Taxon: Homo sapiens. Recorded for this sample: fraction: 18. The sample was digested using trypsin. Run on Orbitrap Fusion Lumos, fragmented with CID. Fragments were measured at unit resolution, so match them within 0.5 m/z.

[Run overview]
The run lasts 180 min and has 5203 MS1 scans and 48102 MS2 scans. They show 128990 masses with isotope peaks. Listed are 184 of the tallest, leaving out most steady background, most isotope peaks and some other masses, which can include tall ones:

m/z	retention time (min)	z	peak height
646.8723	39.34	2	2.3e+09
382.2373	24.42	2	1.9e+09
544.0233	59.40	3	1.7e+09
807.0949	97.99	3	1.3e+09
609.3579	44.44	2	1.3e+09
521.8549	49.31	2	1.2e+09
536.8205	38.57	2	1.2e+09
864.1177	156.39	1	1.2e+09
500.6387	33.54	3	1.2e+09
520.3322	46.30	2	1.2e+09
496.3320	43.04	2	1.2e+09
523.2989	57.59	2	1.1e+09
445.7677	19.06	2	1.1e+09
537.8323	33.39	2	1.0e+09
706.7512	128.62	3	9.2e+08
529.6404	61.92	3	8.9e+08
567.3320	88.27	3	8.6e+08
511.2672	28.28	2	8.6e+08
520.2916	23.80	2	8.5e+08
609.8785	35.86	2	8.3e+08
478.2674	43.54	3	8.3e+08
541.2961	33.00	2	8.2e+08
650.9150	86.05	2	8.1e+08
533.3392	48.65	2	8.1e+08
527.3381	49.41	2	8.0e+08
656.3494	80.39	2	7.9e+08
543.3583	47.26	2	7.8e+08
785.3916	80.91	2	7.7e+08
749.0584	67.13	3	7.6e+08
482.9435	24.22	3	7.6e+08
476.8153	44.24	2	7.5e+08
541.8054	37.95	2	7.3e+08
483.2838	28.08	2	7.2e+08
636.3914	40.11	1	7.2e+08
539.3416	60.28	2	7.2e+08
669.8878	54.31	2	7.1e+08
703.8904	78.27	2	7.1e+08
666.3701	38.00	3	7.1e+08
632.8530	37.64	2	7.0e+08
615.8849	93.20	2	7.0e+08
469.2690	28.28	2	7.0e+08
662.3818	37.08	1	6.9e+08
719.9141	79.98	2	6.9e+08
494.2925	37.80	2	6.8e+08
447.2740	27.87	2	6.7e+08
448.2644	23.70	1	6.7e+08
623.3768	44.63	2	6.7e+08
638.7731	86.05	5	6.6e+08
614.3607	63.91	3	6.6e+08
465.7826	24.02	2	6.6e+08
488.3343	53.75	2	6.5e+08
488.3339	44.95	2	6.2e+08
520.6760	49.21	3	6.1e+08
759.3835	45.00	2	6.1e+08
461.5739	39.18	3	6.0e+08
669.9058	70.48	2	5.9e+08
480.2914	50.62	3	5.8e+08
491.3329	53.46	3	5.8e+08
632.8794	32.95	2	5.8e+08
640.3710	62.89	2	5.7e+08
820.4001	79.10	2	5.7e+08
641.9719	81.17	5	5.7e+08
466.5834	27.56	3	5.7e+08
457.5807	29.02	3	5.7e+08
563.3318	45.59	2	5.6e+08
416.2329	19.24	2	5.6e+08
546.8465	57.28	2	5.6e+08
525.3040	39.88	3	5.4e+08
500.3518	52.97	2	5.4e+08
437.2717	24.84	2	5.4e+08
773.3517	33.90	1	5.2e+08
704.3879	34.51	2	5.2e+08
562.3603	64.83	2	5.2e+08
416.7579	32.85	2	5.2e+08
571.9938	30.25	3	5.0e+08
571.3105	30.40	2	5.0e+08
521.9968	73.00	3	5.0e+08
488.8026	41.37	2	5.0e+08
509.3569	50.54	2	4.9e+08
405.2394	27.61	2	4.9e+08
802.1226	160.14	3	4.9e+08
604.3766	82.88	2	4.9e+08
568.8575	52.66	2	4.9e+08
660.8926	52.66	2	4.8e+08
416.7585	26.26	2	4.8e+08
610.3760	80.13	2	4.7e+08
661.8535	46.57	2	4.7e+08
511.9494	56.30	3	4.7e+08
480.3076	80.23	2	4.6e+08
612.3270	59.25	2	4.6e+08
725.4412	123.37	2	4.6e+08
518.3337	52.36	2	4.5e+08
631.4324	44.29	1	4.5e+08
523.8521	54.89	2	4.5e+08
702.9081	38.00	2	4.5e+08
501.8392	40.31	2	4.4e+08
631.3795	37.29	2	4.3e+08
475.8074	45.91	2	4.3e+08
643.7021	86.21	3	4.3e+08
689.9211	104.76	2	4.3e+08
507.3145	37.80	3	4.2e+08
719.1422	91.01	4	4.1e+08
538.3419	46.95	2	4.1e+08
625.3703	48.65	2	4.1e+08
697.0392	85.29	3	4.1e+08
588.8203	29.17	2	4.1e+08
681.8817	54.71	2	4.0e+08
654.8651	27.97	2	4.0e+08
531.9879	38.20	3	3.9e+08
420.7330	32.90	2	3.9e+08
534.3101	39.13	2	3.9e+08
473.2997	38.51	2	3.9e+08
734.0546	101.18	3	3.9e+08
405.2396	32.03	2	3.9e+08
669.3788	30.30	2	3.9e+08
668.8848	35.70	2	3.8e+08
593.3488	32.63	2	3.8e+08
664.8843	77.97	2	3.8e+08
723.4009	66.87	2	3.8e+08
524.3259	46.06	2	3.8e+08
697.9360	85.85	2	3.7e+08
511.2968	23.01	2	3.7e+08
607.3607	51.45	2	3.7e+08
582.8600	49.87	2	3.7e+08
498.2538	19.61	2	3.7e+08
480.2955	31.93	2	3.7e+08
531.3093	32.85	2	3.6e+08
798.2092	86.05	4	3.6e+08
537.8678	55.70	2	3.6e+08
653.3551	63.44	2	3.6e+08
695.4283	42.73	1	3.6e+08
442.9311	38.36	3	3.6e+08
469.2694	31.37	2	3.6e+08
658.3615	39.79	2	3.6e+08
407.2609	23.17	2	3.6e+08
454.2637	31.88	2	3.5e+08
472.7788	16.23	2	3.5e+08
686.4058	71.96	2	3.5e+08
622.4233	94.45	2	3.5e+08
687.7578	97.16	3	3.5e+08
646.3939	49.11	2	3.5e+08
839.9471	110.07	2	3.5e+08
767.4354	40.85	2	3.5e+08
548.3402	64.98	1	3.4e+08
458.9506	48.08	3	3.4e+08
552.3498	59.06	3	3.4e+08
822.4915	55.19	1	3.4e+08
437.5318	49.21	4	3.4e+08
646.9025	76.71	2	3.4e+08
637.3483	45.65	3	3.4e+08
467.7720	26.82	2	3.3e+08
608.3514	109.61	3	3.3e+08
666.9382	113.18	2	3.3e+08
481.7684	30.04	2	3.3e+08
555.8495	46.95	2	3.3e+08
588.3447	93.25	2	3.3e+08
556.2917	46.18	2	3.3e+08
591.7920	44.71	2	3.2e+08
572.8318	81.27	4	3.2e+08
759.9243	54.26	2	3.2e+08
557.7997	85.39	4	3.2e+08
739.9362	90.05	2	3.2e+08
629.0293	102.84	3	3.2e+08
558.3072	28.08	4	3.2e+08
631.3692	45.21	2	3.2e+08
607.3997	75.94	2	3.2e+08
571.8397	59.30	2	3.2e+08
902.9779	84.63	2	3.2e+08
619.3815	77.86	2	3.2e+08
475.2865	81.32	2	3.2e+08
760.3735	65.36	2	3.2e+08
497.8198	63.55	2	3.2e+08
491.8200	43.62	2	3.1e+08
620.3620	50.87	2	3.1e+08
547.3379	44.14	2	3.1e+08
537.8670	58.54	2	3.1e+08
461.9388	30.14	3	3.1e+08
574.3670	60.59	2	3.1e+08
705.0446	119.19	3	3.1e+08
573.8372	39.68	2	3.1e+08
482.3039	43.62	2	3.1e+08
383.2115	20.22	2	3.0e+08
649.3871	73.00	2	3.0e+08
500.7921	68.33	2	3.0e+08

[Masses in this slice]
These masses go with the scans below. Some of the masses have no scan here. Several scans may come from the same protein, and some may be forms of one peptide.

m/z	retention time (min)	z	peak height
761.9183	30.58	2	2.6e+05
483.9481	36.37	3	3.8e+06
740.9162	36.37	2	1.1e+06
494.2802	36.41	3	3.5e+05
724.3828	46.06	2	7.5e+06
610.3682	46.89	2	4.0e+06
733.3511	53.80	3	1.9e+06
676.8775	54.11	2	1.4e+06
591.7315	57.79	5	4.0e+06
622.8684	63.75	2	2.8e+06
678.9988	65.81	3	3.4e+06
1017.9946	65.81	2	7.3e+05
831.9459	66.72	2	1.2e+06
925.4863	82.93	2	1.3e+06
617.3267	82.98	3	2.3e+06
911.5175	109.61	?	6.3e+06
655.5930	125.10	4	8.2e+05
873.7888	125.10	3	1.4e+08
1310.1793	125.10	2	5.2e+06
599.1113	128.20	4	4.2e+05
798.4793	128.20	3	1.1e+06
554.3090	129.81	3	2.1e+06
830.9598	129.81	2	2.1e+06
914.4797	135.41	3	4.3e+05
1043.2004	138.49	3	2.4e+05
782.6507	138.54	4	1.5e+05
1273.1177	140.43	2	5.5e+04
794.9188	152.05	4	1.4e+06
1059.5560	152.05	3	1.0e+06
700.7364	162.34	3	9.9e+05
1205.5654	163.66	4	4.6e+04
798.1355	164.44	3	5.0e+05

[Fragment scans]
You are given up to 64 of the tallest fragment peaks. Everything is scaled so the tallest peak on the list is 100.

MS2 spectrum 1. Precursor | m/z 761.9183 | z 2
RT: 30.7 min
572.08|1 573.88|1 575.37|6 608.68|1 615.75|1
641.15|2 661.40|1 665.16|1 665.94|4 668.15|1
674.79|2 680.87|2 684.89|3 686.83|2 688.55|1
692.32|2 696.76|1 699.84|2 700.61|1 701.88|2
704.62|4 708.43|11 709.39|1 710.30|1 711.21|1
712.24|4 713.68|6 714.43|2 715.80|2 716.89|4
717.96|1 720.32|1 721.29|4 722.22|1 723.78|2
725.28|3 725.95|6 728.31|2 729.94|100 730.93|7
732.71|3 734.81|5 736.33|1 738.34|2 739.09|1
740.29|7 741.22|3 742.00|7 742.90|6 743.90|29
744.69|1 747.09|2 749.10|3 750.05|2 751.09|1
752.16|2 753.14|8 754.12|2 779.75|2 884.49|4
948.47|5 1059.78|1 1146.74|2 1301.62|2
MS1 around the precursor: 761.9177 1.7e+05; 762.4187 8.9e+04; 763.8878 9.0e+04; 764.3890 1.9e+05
Fragment matches:
575.37	y3
948.47	b6
Top hit: [+229.1629]-M[+15.9949]SLQQDQAK[+229.1629], probability 90%
Protein: E3 ubiquitin-protein ligase MYCBP2 (MYCBP2, O75592)

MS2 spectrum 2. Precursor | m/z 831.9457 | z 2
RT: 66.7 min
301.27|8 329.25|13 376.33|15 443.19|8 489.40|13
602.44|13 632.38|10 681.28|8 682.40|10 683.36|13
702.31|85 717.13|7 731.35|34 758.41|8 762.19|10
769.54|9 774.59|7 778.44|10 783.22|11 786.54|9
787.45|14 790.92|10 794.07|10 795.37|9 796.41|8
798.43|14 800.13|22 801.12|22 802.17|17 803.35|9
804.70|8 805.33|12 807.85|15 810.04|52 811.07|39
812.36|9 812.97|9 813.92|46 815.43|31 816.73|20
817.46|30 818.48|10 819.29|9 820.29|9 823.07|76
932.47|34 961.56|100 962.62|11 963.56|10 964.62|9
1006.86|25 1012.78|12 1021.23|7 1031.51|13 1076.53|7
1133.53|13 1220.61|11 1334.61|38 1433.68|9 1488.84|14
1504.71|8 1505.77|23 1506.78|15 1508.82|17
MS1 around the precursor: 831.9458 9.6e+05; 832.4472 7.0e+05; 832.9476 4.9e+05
Fragment matches:
632.38	y6
731.35	y7
961.56	y9
1076.53	y10
1133.53	y11
1220.61	y12
1334.61	y13
329.25	b1
443.19	b2
702.31	b5
932.47	b7
1031.51	b8
1488.84	b13
301.27	a1
823.07	precursor-H2O++
962.62	y9 iso1
Top hit: [+229.1629]-VNSGDTEVGSSLLR, probability 99%
Protein: E3 ubiquitin-protein ligase MYCBP2 (MYCBP2, O75592)

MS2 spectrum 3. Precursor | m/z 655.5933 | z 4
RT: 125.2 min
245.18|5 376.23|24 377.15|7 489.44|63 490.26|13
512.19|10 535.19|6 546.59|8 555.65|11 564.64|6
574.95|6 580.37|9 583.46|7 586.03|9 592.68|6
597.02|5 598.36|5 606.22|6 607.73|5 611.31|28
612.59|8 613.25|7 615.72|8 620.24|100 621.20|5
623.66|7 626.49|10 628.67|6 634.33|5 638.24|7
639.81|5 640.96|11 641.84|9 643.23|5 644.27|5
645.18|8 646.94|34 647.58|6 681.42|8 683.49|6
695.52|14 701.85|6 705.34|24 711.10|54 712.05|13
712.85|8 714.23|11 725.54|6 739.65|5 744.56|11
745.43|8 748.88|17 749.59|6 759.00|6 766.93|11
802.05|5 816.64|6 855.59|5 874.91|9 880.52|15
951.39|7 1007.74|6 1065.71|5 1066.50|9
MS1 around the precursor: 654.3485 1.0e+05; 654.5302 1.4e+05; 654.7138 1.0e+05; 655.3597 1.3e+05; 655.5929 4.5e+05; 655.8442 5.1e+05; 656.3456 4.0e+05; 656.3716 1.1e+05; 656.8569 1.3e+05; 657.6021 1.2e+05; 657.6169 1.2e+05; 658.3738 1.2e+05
Fragment matches:
376.23	y1
489.44	y2
714.23	y12++
880.52	b7
951.39	b8
695.52	b12++
1066.50	b20++
535.19	b4-H2O
377.15	y1 iso1
490.26	y2 iso1
Top hit: [+42.0106]-MESYDVIANQPVVIDNGSGVIK[+229.1629], probability 90%
Protein: Alpha-centractin (ACTR1A, P61163)

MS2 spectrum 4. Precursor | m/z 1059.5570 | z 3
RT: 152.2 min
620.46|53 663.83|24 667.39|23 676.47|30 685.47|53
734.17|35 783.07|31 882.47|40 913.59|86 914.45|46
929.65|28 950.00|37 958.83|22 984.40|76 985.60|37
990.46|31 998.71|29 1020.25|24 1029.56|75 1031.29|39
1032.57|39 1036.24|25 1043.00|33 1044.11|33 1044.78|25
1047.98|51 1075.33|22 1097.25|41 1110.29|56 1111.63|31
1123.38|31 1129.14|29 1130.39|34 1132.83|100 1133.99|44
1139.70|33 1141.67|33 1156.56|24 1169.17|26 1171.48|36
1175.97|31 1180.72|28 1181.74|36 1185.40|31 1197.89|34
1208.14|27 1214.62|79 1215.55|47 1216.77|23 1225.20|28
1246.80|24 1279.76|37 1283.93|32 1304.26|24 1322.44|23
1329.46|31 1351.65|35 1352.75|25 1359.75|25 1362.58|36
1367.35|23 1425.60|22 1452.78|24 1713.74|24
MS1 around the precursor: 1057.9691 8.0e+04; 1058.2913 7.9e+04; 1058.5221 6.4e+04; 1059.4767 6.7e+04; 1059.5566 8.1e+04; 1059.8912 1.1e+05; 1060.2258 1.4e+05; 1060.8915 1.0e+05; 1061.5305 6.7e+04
Fragment matches:
620.46	y3
882.47	y5
1029.56	y6
1214.62	y8
1351.65	y9
676.47	y9++
1097.25	y17++
1132.83	y18++
1246.80	y20++
1304.26	y21++
685.47	b4
984.40	b7
1180.72	b9
667.39	b4-H2O
913.59	b6 or b15++
1215.55	y8 iso1
1352.75	y9 iso1
Top hit: [+229.1629]-NLLDIDAPVTVC[+57.0215]GDIHGQFFDLMK[+229.1629], probability 90%
Protein: Protein phosphatase 3 catalytic subunit alpha (PPP3CA, Q08209)

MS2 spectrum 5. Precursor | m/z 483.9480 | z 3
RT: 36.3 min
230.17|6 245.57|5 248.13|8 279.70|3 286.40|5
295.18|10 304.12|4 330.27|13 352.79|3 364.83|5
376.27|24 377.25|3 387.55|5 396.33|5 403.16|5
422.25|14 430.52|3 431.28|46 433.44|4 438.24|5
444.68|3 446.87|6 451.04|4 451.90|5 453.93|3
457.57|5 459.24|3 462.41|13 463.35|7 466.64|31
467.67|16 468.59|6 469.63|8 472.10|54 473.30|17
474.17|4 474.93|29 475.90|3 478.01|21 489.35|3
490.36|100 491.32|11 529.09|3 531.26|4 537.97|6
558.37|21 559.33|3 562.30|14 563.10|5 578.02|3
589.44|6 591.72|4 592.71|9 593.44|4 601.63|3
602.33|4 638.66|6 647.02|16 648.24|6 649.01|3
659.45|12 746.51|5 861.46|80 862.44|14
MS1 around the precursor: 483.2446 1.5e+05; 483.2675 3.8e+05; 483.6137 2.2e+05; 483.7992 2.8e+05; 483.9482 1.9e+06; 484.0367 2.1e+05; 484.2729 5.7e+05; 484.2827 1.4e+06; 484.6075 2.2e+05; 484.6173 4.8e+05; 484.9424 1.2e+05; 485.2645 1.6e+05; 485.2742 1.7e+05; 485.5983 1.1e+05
Fragment matches:
376.27	y1
490.36	y2
589.44	y3
295.18	y3++
396.33	y5++
489.35	y7++
659.45	b4
330.27	b4++
861.46	b6
431.28	b6++
422.25	b6-H2O++
472.10	b7-H2O++
478.01	precursor-H2O+++
377.25	y1 iso1
491.32	y2 iso1
862.44	b6 iso1
Top hit: [+229.1629]-NESVTTVNK[+229.1629], probability 95%
Protein: PWWP domain-containing protein 2A (PWWP2A, Q96N64)

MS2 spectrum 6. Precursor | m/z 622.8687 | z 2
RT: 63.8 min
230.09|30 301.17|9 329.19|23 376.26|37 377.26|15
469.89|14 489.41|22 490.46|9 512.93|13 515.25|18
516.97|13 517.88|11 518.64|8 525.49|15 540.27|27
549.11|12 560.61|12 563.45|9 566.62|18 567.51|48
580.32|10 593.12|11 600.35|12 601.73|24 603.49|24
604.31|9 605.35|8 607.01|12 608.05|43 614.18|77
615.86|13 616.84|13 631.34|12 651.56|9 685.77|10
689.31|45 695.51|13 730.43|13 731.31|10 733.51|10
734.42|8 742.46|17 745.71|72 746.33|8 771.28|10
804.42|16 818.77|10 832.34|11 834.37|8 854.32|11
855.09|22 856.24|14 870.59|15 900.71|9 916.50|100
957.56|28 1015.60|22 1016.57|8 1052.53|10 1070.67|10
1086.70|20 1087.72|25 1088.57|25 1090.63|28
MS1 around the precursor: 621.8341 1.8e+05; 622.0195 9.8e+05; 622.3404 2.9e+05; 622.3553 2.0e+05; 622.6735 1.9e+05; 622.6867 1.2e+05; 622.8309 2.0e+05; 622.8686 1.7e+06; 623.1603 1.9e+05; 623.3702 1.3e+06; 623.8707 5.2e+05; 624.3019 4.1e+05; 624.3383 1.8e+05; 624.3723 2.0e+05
Fragment matches:
631.34	y5
730.43	y6
916.50	y7
329.19	b1
515.25	b2
742.46	b4
870.59	b5
957.56	b6
1070.67	b7
1052.53	b7-H2O
301.17	a1
614.18	precursor-H2O++
Top hit: [+229.1629]-VWVQQSIR, probability 99%
Protein: Transcription factor E2F4 (E2F4, Q16254)

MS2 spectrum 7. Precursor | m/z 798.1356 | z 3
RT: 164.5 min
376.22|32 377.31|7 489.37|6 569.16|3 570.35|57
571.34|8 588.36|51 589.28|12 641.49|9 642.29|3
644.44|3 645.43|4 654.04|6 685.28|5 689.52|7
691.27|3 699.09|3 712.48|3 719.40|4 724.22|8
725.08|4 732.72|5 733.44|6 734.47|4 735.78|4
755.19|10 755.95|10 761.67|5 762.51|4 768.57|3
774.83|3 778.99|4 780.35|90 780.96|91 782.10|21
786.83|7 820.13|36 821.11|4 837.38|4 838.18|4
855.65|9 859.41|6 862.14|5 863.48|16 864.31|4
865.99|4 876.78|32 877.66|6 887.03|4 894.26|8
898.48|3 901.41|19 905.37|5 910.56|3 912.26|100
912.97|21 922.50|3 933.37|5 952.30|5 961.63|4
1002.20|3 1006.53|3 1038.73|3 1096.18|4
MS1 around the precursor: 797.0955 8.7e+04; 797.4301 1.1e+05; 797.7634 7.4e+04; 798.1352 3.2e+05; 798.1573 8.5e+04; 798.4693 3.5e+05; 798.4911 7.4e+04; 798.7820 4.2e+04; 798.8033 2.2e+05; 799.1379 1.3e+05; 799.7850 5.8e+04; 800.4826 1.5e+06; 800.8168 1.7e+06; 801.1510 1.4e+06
Fragment matches: no assignments
Top hit: unidentified

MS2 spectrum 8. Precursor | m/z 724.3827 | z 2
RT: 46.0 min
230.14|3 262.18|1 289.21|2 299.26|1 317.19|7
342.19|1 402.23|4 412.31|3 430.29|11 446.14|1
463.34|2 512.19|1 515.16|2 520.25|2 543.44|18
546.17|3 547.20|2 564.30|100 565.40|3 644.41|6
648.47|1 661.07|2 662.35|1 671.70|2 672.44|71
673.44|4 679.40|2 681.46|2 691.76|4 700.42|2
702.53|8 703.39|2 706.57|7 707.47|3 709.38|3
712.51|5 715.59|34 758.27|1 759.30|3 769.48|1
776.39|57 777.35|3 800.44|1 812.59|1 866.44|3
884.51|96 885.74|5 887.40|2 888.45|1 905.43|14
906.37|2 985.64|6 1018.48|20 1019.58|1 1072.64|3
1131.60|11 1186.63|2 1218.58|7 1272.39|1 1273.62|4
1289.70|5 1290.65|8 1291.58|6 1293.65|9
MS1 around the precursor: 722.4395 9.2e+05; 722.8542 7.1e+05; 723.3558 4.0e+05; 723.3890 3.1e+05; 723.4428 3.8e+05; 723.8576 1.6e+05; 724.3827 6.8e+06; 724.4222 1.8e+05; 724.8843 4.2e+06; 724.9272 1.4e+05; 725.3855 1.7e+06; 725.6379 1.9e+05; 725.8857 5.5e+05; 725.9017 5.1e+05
Fragment matches:
262.18	y2
463.34	y4
564.30	y5
776.39	y7
905.43	y8
1018.48	y9
1131.60	y10
317.19	b1
430.29	b2
543.44	b3
672.44	b4
769.48	b5
884.51	b6
985.64	b7
1072.64	b8
1186.63	b9
1273.62	b10
759.30	y7-NH3
412.31	b2-H2O
866.44	b6-H2O
289.21	a1
402.23	a2
644.41	a4
715.59	precursor-H2O++
565.40	y5 iso1
673.44	b4 iso1
777.35	y7 iso1
906.37	y8 iso1
1019.58	y9 iso1
Top hit: [+229.1629]-SILEPDTSNSR, probability 99%
Protein: NEDD4-like E3 ubiquitin-protein ligase WWP1 (WWP1, Q9H0M0)

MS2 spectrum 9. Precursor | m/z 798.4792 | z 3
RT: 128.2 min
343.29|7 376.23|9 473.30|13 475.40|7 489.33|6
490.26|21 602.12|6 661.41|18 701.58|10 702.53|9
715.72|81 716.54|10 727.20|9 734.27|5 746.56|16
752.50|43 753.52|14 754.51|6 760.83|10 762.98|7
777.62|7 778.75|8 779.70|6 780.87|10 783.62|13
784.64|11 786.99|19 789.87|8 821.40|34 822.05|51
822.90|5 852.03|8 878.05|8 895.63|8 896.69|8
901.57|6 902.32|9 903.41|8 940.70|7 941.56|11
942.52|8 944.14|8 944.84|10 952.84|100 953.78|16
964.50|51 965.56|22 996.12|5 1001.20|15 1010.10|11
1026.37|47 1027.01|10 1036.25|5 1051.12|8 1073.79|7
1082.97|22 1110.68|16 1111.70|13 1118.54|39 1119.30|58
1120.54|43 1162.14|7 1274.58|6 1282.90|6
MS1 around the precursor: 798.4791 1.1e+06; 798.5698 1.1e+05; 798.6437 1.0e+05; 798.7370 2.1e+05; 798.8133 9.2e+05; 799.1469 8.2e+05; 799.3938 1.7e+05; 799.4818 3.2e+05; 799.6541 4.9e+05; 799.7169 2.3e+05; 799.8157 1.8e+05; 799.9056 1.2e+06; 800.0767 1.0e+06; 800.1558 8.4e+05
Fragment matches:
376.23	y1
475.40	y2
752.50	y4
964.50	y6
661.41	y7++
727.20	y8++
783.62	y9++
952.84	y12++
1026.37	y13++
343.29	b1
490.26	b2
941.56	b6
715.72	b8++
821.40	b10++
753.52	y4 iso1
942.52	b6 iso1
965.56	y6 iso1
Top hit: [+229.1629]-LFPQLLMK[+229.1629]PDYNVK[+229.1629], probability 99%
Protein: Protein FAM135A (FAM135A, Q9P2D6)

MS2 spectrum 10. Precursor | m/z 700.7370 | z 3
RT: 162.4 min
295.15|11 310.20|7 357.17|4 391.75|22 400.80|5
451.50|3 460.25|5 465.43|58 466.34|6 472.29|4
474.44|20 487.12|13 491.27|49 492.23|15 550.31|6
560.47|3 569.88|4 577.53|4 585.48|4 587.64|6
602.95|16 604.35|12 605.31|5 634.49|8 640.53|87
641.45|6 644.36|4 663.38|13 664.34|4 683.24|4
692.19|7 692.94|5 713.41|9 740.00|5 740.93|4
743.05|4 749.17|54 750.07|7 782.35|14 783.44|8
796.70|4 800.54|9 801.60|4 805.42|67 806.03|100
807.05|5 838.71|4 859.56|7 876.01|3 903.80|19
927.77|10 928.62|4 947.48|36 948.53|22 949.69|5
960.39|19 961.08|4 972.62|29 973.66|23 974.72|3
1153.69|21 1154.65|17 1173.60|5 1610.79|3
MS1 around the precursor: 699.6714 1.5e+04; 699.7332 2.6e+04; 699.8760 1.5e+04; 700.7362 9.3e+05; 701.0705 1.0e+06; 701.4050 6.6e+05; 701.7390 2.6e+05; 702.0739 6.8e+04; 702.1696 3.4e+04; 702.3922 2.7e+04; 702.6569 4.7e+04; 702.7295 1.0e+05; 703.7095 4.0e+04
Fragment matches:
295.15	y2
491.27	y4
604.35	y5
927.77	y8
1153.69	y10
472.29	b2
585.48	b3
713.41	b4
800.54	b5
947.48	b6
474.44	b6++
1173.60	b8
749.17	b11++
805.42	b12++
903.80	b14++
960.39	b15++
782.35	b5-H2O
740.00	b11-H2O++
492.23	y4 iso1
605.31	y5 iso1
801.60	b5 iso1
928.62	y8 iso1
948.53	b6 iso1
1154.65	y10 iso1
Top hit: [+229.1629]-QNLQSFPEPLIIPVLY, probability 99%
Protein: Bromodomain adjacent to zinc finger domain protein 1A (BAZ1A, Q9NRL2)

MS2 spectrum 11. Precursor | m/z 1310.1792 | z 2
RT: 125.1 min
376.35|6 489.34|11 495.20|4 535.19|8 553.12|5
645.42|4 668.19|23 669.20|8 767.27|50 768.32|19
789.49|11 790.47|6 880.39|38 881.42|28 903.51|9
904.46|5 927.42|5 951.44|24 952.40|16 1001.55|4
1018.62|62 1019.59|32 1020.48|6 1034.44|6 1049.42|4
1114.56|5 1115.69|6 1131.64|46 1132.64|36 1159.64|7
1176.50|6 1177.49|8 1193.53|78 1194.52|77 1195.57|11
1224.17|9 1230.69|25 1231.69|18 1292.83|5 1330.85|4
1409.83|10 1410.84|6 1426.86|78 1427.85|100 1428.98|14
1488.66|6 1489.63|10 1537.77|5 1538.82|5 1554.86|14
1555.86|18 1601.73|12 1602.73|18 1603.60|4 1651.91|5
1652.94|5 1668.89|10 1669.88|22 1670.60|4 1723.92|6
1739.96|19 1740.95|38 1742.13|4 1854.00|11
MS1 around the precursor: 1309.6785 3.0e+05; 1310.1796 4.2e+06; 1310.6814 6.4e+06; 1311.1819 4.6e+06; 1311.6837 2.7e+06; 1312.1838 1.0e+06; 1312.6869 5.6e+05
Same neutral mass as scan 3, at another charge and at about the same time. Recurring here: that scan's b7, b8, y1 and y2.
Fragment matches:
376.35	y1
489.34	y2
645.42	y4
789.49	y6
903.51	y7
1018.62	y8
1131.64	y9
1230.69	y10
1426.86	y12
1554.86	y13
1668.89	y14
1739.96	y15
1115.69	y19++
553.12	b4
668.19	b5
767.27	b6
880.39	b7
951.44	b8
1193.53	b10
1488.66	b13
1601.73	b14
1001.55	y8-NH3
1114.56	y9-NH3
1409.83	y12-NH3
1537.77	y13-NH3
1651.91	y14-NH3
535.19	b4-H2O
1176.50	b10-NH3
669.20	b5 iso1
768.32	b6 iso1
790.47	y6 iso1
904.46	y7 iso1
952.40	b8 iso1
1019.59	y8 iso1
1132.64	y9 iso1
1231.69	y10 iso1
1410.84	y12-NH3 iso1
1538.82	y13-NH3 iso1
1652.94	y14-NH3 iso1
Top hit: [+42.0106]-MESYDVIANQPVVIDNGSGVIK[+229.1629], probability 99%
Protein: Alpha-centractin (ACTR1A, P61163)

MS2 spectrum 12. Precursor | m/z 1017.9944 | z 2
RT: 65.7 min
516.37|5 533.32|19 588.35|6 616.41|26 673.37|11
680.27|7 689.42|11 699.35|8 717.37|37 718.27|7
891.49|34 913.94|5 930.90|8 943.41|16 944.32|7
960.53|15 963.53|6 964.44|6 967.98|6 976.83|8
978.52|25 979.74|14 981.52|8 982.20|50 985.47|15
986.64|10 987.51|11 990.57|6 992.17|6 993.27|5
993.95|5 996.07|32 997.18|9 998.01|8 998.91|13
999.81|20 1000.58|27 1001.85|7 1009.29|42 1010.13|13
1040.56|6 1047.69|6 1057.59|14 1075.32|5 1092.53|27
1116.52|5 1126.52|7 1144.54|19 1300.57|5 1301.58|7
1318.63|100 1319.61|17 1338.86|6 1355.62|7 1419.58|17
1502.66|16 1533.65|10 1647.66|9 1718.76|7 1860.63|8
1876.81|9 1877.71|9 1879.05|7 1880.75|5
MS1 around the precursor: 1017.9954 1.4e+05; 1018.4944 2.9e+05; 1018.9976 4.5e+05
Fragment matches:
533.32	y4
680.27	y5
891.49	y7
978.52	y8
1092.53	y9
1318.63	y11
1419.58	y12
1533.65	y13
1647.66	y14
1718.76	y15
616.41	b4
717.37	b5
943.41	b7
1057.59	b8
1144.54	b9
1355.62	b11
1502.66	b12
516.37	y4-NH3
960.53	y8-H2O
1300.57	y11-H2O
1301.58	y11-NH3
699.35	b5-H2O
1040.56	b8-NH3
1126.52	b9-H2O
588.35	a4
689.42	a5
1116.52	a9
1009.29	precursor-H2O++
718.27	b5 iso1
944.32	b7 iso1
1319.61	y11 iso1
Top hit: [+229.1629]-SANNTPENSPNFPNFR, probability 99%
Protein: Bromodomain adjacent to zinc finger domain protein 1A (BAZ1A, Q9NRL2)

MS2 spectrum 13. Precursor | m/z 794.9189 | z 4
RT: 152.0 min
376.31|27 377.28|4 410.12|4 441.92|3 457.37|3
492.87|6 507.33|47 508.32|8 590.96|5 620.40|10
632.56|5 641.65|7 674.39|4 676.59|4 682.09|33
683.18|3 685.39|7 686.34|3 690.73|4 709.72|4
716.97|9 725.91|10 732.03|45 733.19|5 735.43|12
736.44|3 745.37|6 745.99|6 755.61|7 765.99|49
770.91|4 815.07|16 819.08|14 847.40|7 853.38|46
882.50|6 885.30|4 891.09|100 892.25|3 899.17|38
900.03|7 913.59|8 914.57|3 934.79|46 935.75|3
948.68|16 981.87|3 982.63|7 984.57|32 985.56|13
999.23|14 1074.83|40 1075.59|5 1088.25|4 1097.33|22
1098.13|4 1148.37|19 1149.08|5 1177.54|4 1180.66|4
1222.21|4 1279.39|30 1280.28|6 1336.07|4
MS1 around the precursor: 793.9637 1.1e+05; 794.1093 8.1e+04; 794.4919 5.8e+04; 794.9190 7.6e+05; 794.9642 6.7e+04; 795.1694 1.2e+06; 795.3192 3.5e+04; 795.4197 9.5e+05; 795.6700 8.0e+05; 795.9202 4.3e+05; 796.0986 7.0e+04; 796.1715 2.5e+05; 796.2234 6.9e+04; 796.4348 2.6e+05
Same neutral mass as scan 4, in a different charge state and at about the same time. Shared peaks include that scan's b4, b7, b9, y3, y5 and y17++.
Fragment matches:
376.31	y1
507.33	y2
620.40	y3
735.43	y4
882.50	y5
819.08	y12++
899.17	y13++
948.68	y14++
999.23	y15++
1097.33	y17++
732.03	y17+++
457.37	b2
685.39	b4
984.57	b7
1180.66	b9
770.91	b12++
1074.83	b18++
1148.37	b19++
1279.39	b21++
377.28	y1 iso1
508.32	y2 iso1
686.34	b4 iso1
736.44	y4 iso1
985.56	b7 iso1
Top hit: [+229.1629]-NLLDIDAPVTVC[+57.0215]GDIHGQFFDLMK[+229.1629], probability 99%
Protein: Protein phosphatase 3 catalytic subunit alpha (PPP3CA, Q08209)

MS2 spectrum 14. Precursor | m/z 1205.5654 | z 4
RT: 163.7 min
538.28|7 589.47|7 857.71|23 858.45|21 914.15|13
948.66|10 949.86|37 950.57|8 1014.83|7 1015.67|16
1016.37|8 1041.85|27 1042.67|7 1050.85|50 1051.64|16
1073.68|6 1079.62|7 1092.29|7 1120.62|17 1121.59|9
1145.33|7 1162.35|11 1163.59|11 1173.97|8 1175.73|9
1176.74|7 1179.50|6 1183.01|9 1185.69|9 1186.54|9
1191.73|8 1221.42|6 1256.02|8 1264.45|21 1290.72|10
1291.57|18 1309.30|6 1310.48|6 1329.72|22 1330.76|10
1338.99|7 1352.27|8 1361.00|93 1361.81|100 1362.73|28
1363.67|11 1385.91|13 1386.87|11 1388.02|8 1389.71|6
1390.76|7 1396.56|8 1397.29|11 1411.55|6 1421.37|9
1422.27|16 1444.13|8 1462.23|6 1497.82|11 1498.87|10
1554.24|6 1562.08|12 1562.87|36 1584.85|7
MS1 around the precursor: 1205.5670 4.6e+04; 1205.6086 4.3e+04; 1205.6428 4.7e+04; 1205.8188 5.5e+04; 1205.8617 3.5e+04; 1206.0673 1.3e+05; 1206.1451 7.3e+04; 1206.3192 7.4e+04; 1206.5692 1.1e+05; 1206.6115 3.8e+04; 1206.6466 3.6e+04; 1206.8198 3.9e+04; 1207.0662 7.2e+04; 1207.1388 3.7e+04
Fragment matches: no assignments
Top hit: none found

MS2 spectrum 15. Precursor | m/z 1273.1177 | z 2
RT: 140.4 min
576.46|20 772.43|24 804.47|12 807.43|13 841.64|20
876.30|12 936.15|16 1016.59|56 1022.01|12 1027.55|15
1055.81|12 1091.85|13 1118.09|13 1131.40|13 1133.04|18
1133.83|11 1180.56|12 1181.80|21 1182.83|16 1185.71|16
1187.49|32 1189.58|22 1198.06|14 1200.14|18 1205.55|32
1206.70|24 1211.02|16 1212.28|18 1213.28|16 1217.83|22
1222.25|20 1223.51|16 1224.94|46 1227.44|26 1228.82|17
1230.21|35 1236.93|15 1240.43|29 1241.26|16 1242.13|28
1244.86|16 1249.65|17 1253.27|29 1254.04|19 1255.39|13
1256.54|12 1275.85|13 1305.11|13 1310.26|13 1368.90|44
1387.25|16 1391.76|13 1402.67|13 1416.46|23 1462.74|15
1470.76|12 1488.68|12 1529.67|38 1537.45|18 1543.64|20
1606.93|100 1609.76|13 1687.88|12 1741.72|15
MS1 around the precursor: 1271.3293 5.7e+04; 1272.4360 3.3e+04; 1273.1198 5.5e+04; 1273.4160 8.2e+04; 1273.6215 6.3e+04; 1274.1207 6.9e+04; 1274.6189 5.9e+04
Fragment matches:
576.46	y3
804.47	y5
1016.59	y7
1462.74	y11
1609.76	y12
807.43	b5
1416.46	b10
1529.67	b11
1741.72	b13
Top hit: [+229.1629]-MAMEDEFGFEIPDIDAEK[+229.1629], probability 75%
Protein: Acyl carrier protein, mitochondrial (NDUFAB1, O14561), if the peptide is right

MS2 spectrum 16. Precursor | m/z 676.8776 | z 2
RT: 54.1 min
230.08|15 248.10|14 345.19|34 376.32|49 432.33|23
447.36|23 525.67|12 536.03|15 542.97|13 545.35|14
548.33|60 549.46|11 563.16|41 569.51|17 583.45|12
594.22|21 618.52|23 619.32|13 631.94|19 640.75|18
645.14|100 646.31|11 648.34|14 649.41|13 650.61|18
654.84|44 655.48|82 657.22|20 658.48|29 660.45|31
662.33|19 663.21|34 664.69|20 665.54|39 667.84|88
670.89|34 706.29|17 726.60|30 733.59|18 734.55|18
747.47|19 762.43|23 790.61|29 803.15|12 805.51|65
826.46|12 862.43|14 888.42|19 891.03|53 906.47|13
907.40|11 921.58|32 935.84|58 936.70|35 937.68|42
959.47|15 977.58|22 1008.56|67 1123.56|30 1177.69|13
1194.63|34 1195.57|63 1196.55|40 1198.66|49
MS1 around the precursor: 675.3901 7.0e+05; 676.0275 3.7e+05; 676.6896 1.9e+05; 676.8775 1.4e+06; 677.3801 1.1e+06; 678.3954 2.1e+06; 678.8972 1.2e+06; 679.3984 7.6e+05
Fragment matches:
376.32	y1
447.36	y2
548.33	y3
790.61	y5
921.58	y6
1008.56	y7
345.19	b1
432.33	b2
563.16	b3
805.51	b5
906.47	b6
977.58	b7
545.35	b3-H2O
888.42	b6-H2O
959.47	b7-H2O
648.34	a4
667.84	precursor-H2O++
549.46	y3 iso1
Top hit: [+229.1629]-DSMLETAK[+229.1629], probability 99%
Protein: Calcineurin-binding protein cabin-1 (CABIN1, Q9Y6J0)

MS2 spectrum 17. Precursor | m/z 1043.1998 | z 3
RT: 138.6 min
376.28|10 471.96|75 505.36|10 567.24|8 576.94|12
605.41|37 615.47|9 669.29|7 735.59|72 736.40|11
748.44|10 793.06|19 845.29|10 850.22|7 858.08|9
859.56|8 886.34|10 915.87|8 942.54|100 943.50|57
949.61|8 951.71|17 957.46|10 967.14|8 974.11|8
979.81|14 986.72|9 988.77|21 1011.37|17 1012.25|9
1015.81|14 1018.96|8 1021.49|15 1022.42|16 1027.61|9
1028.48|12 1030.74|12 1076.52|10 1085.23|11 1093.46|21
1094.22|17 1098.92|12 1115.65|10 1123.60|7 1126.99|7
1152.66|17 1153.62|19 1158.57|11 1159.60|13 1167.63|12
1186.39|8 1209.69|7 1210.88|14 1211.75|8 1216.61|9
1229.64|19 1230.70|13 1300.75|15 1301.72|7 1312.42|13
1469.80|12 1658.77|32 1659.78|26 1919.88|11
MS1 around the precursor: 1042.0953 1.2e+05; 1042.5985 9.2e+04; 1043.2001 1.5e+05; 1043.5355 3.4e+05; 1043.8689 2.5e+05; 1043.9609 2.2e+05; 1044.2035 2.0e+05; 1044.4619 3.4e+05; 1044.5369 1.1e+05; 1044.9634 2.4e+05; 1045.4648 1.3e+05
Fragment matches:
376.28	y1
505.36	y2
748.44	y4
942.54	y6
471.96	y6++
1152.66	y8
576.94	y8++
1209.69	y9
605.41	y9++
1469.80	y11
735.59	y11++
793.06	y12++
850.22	y13++
669.29	b3
1158.57	b8
1229.64	b9
615.47	b9++
1300.75	b10
1658.77	b13
988.77	b16++
1093.46	b18++
1312.42	b22++
1027.61	b7-H2O
943.50	y6 iso1
1230.70	b9 iso1
1301.72	b10 iso1
1659.78	b13 iso1
Top hit: [+229.1629]-YLYSASMLAAENDPYGPLPPGWEK[+229.1629], probability 99%
Protein: NEDD4-like E3 ubiquitin-protein ligase WWP1 (WWP1, Q9H0M0)

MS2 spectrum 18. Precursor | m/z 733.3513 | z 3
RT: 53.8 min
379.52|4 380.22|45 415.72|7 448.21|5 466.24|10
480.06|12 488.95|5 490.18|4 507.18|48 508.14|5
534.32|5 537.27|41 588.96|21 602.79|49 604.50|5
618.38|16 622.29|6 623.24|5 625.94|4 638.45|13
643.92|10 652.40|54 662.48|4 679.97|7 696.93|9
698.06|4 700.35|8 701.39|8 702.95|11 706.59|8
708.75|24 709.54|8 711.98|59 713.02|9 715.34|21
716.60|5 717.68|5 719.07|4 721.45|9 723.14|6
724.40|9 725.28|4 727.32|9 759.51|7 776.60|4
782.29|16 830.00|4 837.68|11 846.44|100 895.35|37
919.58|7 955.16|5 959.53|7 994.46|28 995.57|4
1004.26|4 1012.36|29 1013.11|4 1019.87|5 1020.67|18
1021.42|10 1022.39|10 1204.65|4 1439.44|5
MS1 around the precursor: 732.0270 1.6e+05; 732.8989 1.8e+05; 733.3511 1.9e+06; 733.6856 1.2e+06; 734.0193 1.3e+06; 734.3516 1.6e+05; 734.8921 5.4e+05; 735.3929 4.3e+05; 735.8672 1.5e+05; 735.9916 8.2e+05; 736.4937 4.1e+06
Fragment matches:
507.18	y4
622.29	y5
782.29	y6
895.35	y7
448.21	y7++
994.46	y8
1439.44	y12
759.51	b3
380.22	b3++
959.53	b5
537.27	b6++
1204.65	b7
602.79	b7++
652.40	b8++
708.75	b9++
846.44	b11++
955.16	b13++
1012.36	b14++
837.68	b11-H2O++
700.35	b9-H2O++ or b9-NH3++
727.32	precursor-H2O+++
508.14	y4 iso1
995.57	y8 iso1
Top hit: [+229.1629]-K[+229.1629]GDAENMVLC[+57.0215]DGC[+57.0215]DR, probability 99%
Protein: Bromodomain adjacent to zinc finger domain protein 1A (BAZ1A, Q9NRL2)

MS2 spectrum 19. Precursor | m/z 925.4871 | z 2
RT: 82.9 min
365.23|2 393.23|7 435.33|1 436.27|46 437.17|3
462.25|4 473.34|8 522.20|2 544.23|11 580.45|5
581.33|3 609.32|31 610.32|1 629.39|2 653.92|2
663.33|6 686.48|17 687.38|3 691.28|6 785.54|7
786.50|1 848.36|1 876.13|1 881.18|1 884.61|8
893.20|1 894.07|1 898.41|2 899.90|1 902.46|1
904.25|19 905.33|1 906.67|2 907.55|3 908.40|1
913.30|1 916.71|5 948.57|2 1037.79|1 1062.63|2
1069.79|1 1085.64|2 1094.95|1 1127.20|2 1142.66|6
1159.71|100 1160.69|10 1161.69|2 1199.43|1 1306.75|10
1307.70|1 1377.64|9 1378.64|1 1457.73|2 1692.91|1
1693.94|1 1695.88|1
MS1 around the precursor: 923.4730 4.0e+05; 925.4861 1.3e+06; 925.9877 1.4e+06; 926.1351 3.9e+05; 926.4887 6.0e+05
Fragment matches:
473.34	y2
686.48	y4
785.54	y5
948.57	y6
1159.71	y8
580.45	y8++
1306.75	y9
653.92	y9++
393.23	b1
544.23	b2
691.28	b3
1377.64	b9
1142.66	y8-NH3
663.33	a3
916.71	precursor-H2O++
687.38	y4 iso1
786.50	y5 iso1
1160.69	y8 iso1
1307.70	y9 iso1
1378.64	b9 iso1
Top hit: [+229.1629]-YC[+47.9847]FPNYVGRPK[+229.1629], probability 90%
Protein: Alpha-centractin (ACTR1A, P61163) (or a close relative)

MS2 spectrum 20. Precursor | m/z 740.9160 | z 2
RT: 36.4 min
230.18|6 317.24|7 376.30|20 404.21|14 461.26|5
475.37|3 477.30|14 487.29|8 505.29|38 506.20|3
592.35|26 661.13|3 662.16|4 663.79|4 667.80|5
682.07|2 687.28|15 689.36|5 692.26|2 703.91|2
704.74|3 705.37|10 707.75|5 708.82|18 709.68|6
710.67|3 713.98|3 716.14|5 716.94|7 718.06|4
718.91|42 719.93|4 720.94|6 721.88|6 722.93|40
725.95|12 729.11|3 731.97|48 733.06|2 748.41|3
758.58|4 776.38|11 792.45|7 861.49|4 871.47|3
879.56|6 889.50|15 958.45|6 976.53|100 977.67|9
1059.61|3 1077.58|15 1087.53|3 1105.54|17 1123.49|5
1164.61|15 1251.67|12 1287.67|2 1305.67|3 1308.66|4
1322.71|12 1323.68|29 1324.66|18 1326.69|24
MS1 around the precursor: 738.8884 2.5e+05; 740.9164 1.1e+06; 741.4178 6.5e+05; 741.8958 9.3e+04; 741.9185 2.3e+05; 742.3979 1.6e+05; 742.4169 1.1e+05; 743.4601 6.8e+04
Fragment matches:
376.30	y1
592.35	y3
705.37	y4
792.45	y5
879.56	y6
976.53	y7
1077.58	y8
1164.61	y9
317.24	b1
404.21	b2
689.36	b5
776.38	b6
889.50	b7
1105.54	b9
1059.61	y8-H2O
871.47	b7-H2O
1087.53	b9-H2O
477.30	a3
748.41	a6
487.29	b3-H2O or y2-H2O
505.29	y2 or b3
731.97	precursor-H2O++
977.67	y7 iso1
Top hit: [+229.1629]-SSTPSSISEK[+229.1629], probability 99%
Protein: Teashirt homolog 3 (TSHZ3, Q63HK5)

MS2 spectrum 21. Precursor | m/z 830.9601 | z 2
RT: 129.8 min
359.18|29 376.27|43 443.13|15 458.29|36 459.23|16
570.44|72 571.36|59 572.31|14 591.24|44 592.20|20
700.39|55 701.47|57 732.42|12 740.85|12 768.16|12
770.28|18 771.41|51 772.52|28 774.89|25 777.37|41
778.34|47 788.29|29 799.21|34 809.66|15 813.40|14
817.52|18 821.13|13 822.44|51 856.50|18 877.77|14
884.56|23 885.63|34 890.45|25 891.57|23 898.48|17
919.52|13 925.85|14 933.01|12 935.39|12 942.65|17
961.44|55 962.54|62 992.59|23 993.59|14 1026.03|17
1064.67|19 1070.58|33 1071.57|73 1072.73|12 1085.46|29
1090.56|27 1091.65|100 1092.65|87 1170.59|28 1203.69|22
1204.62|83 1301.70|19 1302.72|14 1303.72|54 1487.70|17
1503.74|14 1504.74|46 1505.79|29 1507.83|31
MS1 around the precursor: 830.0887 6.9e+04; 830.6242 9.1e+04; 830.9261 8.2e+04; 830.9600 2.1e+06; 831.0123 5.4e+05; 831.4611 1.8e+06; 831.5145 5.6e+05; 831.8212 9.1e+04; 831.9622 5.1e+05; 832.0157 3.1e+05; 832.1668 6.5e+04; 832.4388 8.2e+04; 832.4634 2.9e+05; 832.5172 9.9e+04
Fragment matches:
591.24	y5
777.37	y7
890.45	y8
961.44	y9
1090.56	y10
1203.69	y11
1302.72	y12
359.18	b1
458.29	b2
700.39	b4
771.41	b5
884.56	b6
1070.58	b8
856.50	a6
592.20	y5 iso1
772.52	b5 iso1
Top hit: [+229.1629]-EVLEALGEVMVSR, probability 99%
Protein: ATP-binding cassette sub-family F member 1 (ABCF1, Q8NE71)

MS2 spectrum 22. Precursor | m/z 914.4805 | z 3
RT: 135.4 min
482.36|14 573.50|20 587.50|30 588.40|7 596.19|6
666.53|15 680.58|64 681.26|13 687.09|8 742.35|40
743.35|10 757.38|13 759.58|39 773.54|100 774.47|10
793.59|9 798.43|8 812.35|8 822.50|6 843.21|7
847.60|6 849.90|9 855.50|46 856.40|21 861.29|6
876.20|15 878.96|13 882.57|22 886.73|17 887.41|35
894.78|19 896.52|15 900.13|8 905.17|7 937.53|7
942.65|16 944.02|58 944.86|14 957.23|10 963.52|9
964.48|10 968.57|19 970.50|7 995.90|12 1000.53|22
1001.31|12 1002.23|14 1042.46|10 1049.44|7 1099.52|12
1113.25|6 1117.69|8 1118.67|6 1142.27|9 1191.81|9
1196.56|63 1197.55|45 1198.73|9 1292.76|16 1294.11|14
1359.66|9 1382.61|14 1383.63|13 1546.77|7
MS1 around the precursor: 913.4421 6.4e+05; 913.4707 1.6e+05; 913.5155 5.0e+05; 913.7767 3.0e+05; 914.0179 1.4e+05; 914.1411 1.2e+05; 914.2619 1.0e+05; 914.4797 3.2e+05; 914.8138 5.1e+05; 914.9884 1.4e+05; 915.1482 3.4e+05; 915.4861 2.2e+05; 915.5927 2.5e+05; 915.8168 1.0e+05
Fragment matches:
742.35	y6
855.50	y7
970.50	y8
1099.52	y9
1196.56	y10
1382.61	y11
963.52	b4
482.36	b4++
587.50	b6++
1359.66	b7
680.58	b7++
773.54	b8++
886.73	b10++
944.02	b11++
1000.53	b12++
1049.44	b13++
1142.27	b14++
1042.46	b5-H2O
743.35	y6 iso1
856.40	y7 iso1
1197.55	y10 iso1
1383.63	y11 iso1
Top hit: [+229.1629]-ESC[+57.0215]K[+229.1629]PIWWPEDIPWANVR, probability 99%
Protein: Nuclear respiratory factor 1 (NRF1, Q16656)

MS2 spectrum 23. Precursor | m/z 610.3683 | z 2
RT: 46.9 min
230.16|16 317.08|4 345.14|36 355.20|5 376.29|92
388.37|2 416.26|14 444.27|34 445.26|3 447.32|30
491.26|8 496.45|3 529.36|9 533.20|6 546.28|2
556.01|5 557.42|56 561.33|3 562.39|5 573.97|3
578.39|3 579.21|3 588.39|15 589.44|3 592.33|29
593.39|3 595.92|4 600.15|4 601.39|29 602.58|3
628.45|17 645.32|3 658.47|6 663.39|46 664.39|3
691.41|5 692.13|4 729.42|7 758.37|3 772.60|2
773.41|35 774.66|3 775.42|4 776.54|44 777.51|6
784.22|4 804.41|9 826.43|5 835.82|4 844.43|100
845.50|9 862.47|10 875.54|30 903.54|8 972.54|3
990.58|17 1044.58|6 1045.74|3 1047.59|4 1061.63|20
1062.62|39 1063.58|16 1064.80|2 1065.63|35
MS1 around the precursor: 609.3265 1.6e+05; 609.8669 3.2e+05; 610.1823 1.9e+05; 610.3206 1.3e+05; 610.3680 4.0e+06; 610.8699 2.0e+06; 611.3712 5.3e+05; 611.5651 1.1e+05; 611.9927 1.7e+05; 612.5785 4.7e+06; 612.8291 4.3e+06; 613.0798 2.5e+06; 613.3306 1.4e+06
Fragment matches:
376.29	y1
491.26	y2
592.33	y3
663.39	y4
776.54	y5
875.54	y6
345.14	b1
444.27	b2
557.42	b3
628.45	b4
729.42	b5
844.43	b6
645.32	y4-H2O
758.37	y5-H2O
826.43	b6-H2O
416.26	a2
529.36	a3
601.39	precursor-H2O++
445.26	b2 iso1
593.39	y3 iso1
664.39	y4 iso1
777.51	y5 iso1
845.50	b6 iso1
Top hit: [+229.1629]-DVIATDK[+229.1629], probability 99%
Protein: Malate dehydrogenase, cytoplasmic (MDH1, P40925)

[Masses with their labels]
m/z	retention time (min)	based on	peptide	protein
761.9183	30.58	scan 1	[+229.1629]-M[+15.9949]SLQQDQAK[+229.1629]	MYCBP2
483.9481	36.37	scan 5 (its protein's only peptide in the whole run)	[+229.1629]-NESVTTVNK[+229.1629]	PWWP2A (rests on one peptide)
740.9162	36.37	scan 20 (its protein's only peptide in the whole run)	[+229.1629]-SSTPSSISEK[+229.1629]	TSHZ3 (rests on one peptide)
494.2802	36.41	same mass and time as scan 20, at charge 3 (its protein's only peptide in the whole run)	[+229.1629]-SSTPSSISEK[+229.1629]	TSHZ3 (rests on one peptide)
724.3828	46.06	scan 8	[+229.1629]-SILEPDTSNSR	WWP1
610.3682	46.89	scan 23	[+229.1629]-DVIATDK[+229.1629]	MDH1
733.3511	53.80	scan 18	[+229.1629]-K[+229.1629]GDAENMVLC[+57.0215]DGC[+57.0215]DR	BAZ1A
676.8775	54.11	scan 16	[+229.1629]-DSMLETAK[+229.1629]	CABIN1
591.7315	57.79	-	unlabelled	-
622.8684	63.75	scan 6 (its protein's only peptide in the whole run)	[+229.1629]-VWVQQSIR	E2F4 (rests on one peptide)
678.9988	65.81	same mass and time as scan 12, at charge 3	[+229.1629]-SANNTPENSPNFPNFR	BAZ1A
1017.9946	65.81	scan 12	[+229.1629]-SANNTPENSPNFPNFR	BAZ1A
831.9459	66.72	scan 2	[+229.1629]-VNSGDTEVGSSLLR	MYCBP2
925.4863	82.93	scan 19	[+229.1629]-YC[+47.9847]FPNYVGRPK[+229.1629]	ACTR1A (or a close relative)
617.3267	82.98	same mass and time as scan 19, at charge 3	[+229.1629]-YC[+47.9847]FPNYVGRPK[+229.1629]	ACTR1A (or a close relative)
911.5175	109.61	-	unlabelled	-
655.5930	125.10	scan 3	[+42.0106]-MESYDVIANQPVVIDNGSGVIK[+229.1629]	ACTR1A
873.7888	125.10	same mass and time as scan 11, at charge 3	[+42.0106]-MESYDVIANQPVVIDNGSGVIK[+229.1629]	ACTR1A
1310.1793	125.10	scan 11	[+42.0106]-MESYDVIANQPVVIDNGSGVIK[+229.1629]	ACTR1A
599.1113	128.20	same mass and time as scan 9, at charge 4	[+229.1629]-LFPQLLMK[+229.1629]PDYNVK[+229.1629]	FAM135A
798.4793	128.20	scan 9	[+229.1629]-LFPQLLMK[+229.1629]PDYNVK[+229.1629]	FAM135A
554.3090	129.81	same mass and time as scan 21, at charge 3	[+229.1629]-EVLEALGEVMVSR	ABCF1
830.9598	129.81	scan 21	[+229.1629]-EVLEALGEVMVSR	ABCF1
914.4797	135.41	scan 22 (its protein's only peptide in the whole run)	[+229.1629]-ESC[+57.0215]K[+229.1629]PIWWPEDIPWANVR	NRF1 (rests on one peptide)
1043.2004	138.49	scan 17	[+229.1629]-YLYSASMLAAENDPYGPLPPGWEK[+229.1629]	WWP1
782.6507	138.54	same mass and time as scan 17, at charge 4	[+229.1629]-YLYSASMLAAENDPYGPLPPGWEK[+229.1629]	WWP1
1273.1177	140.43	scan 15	[+229.1629]-MAMEDEFGFEIPDIDAEK[+229.1629] (uncertain)	NDUFAB1, if the peptide is right
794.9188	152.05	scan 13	[+229.1629]-NLLDIDAPVTVC[+57.0215]GDIHGQFFDLMK[+229.1629]	PPP3CA
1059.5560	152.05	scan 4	[+229.1629]-NLLDIDAPVTVC[+57.0215]GDIHGQFFDLMK[+229.1629]	PPP3CA
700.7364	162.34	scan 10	[+229.1629]-QNLQSFPEPLIIPVLY	BAZ1A
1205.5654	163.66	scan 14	unlabelled	-
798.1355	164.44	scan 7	unlabelled	-

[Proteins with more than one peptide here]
- Scans 1 and 2: 2 peptides of E3 ubiquitin-protein ligase MYCBP2 (MYCBP2, O75592). These scans cover residues 2318-2326 and 3503-3516 of its 4678 residues.
- Scans 3, 11 and 19: 2 peptides of Alpha-centractin (ACTR1A, P61163). These scans cover residues 1-22 and 33-43 of its 376 residues. 1 of the peptides could also come from a close relative.
- Scans 8 and 17: 2 peptides of NEDD4-like E3 ubiquitin-protein ligase WWP1 (WWP1, Q9H0M0). These scans cover residues 309-319 and 441-464 of its 922 residues.
- Scans 10, 12 and 18: 3 peptides of Bromodomain adjacent to zinc finger domain protein 1A (BAZ1A, Q9NRL2). These scans cover residues 76-91, 1157-1171 and 1363-1378 of its 1556 residues.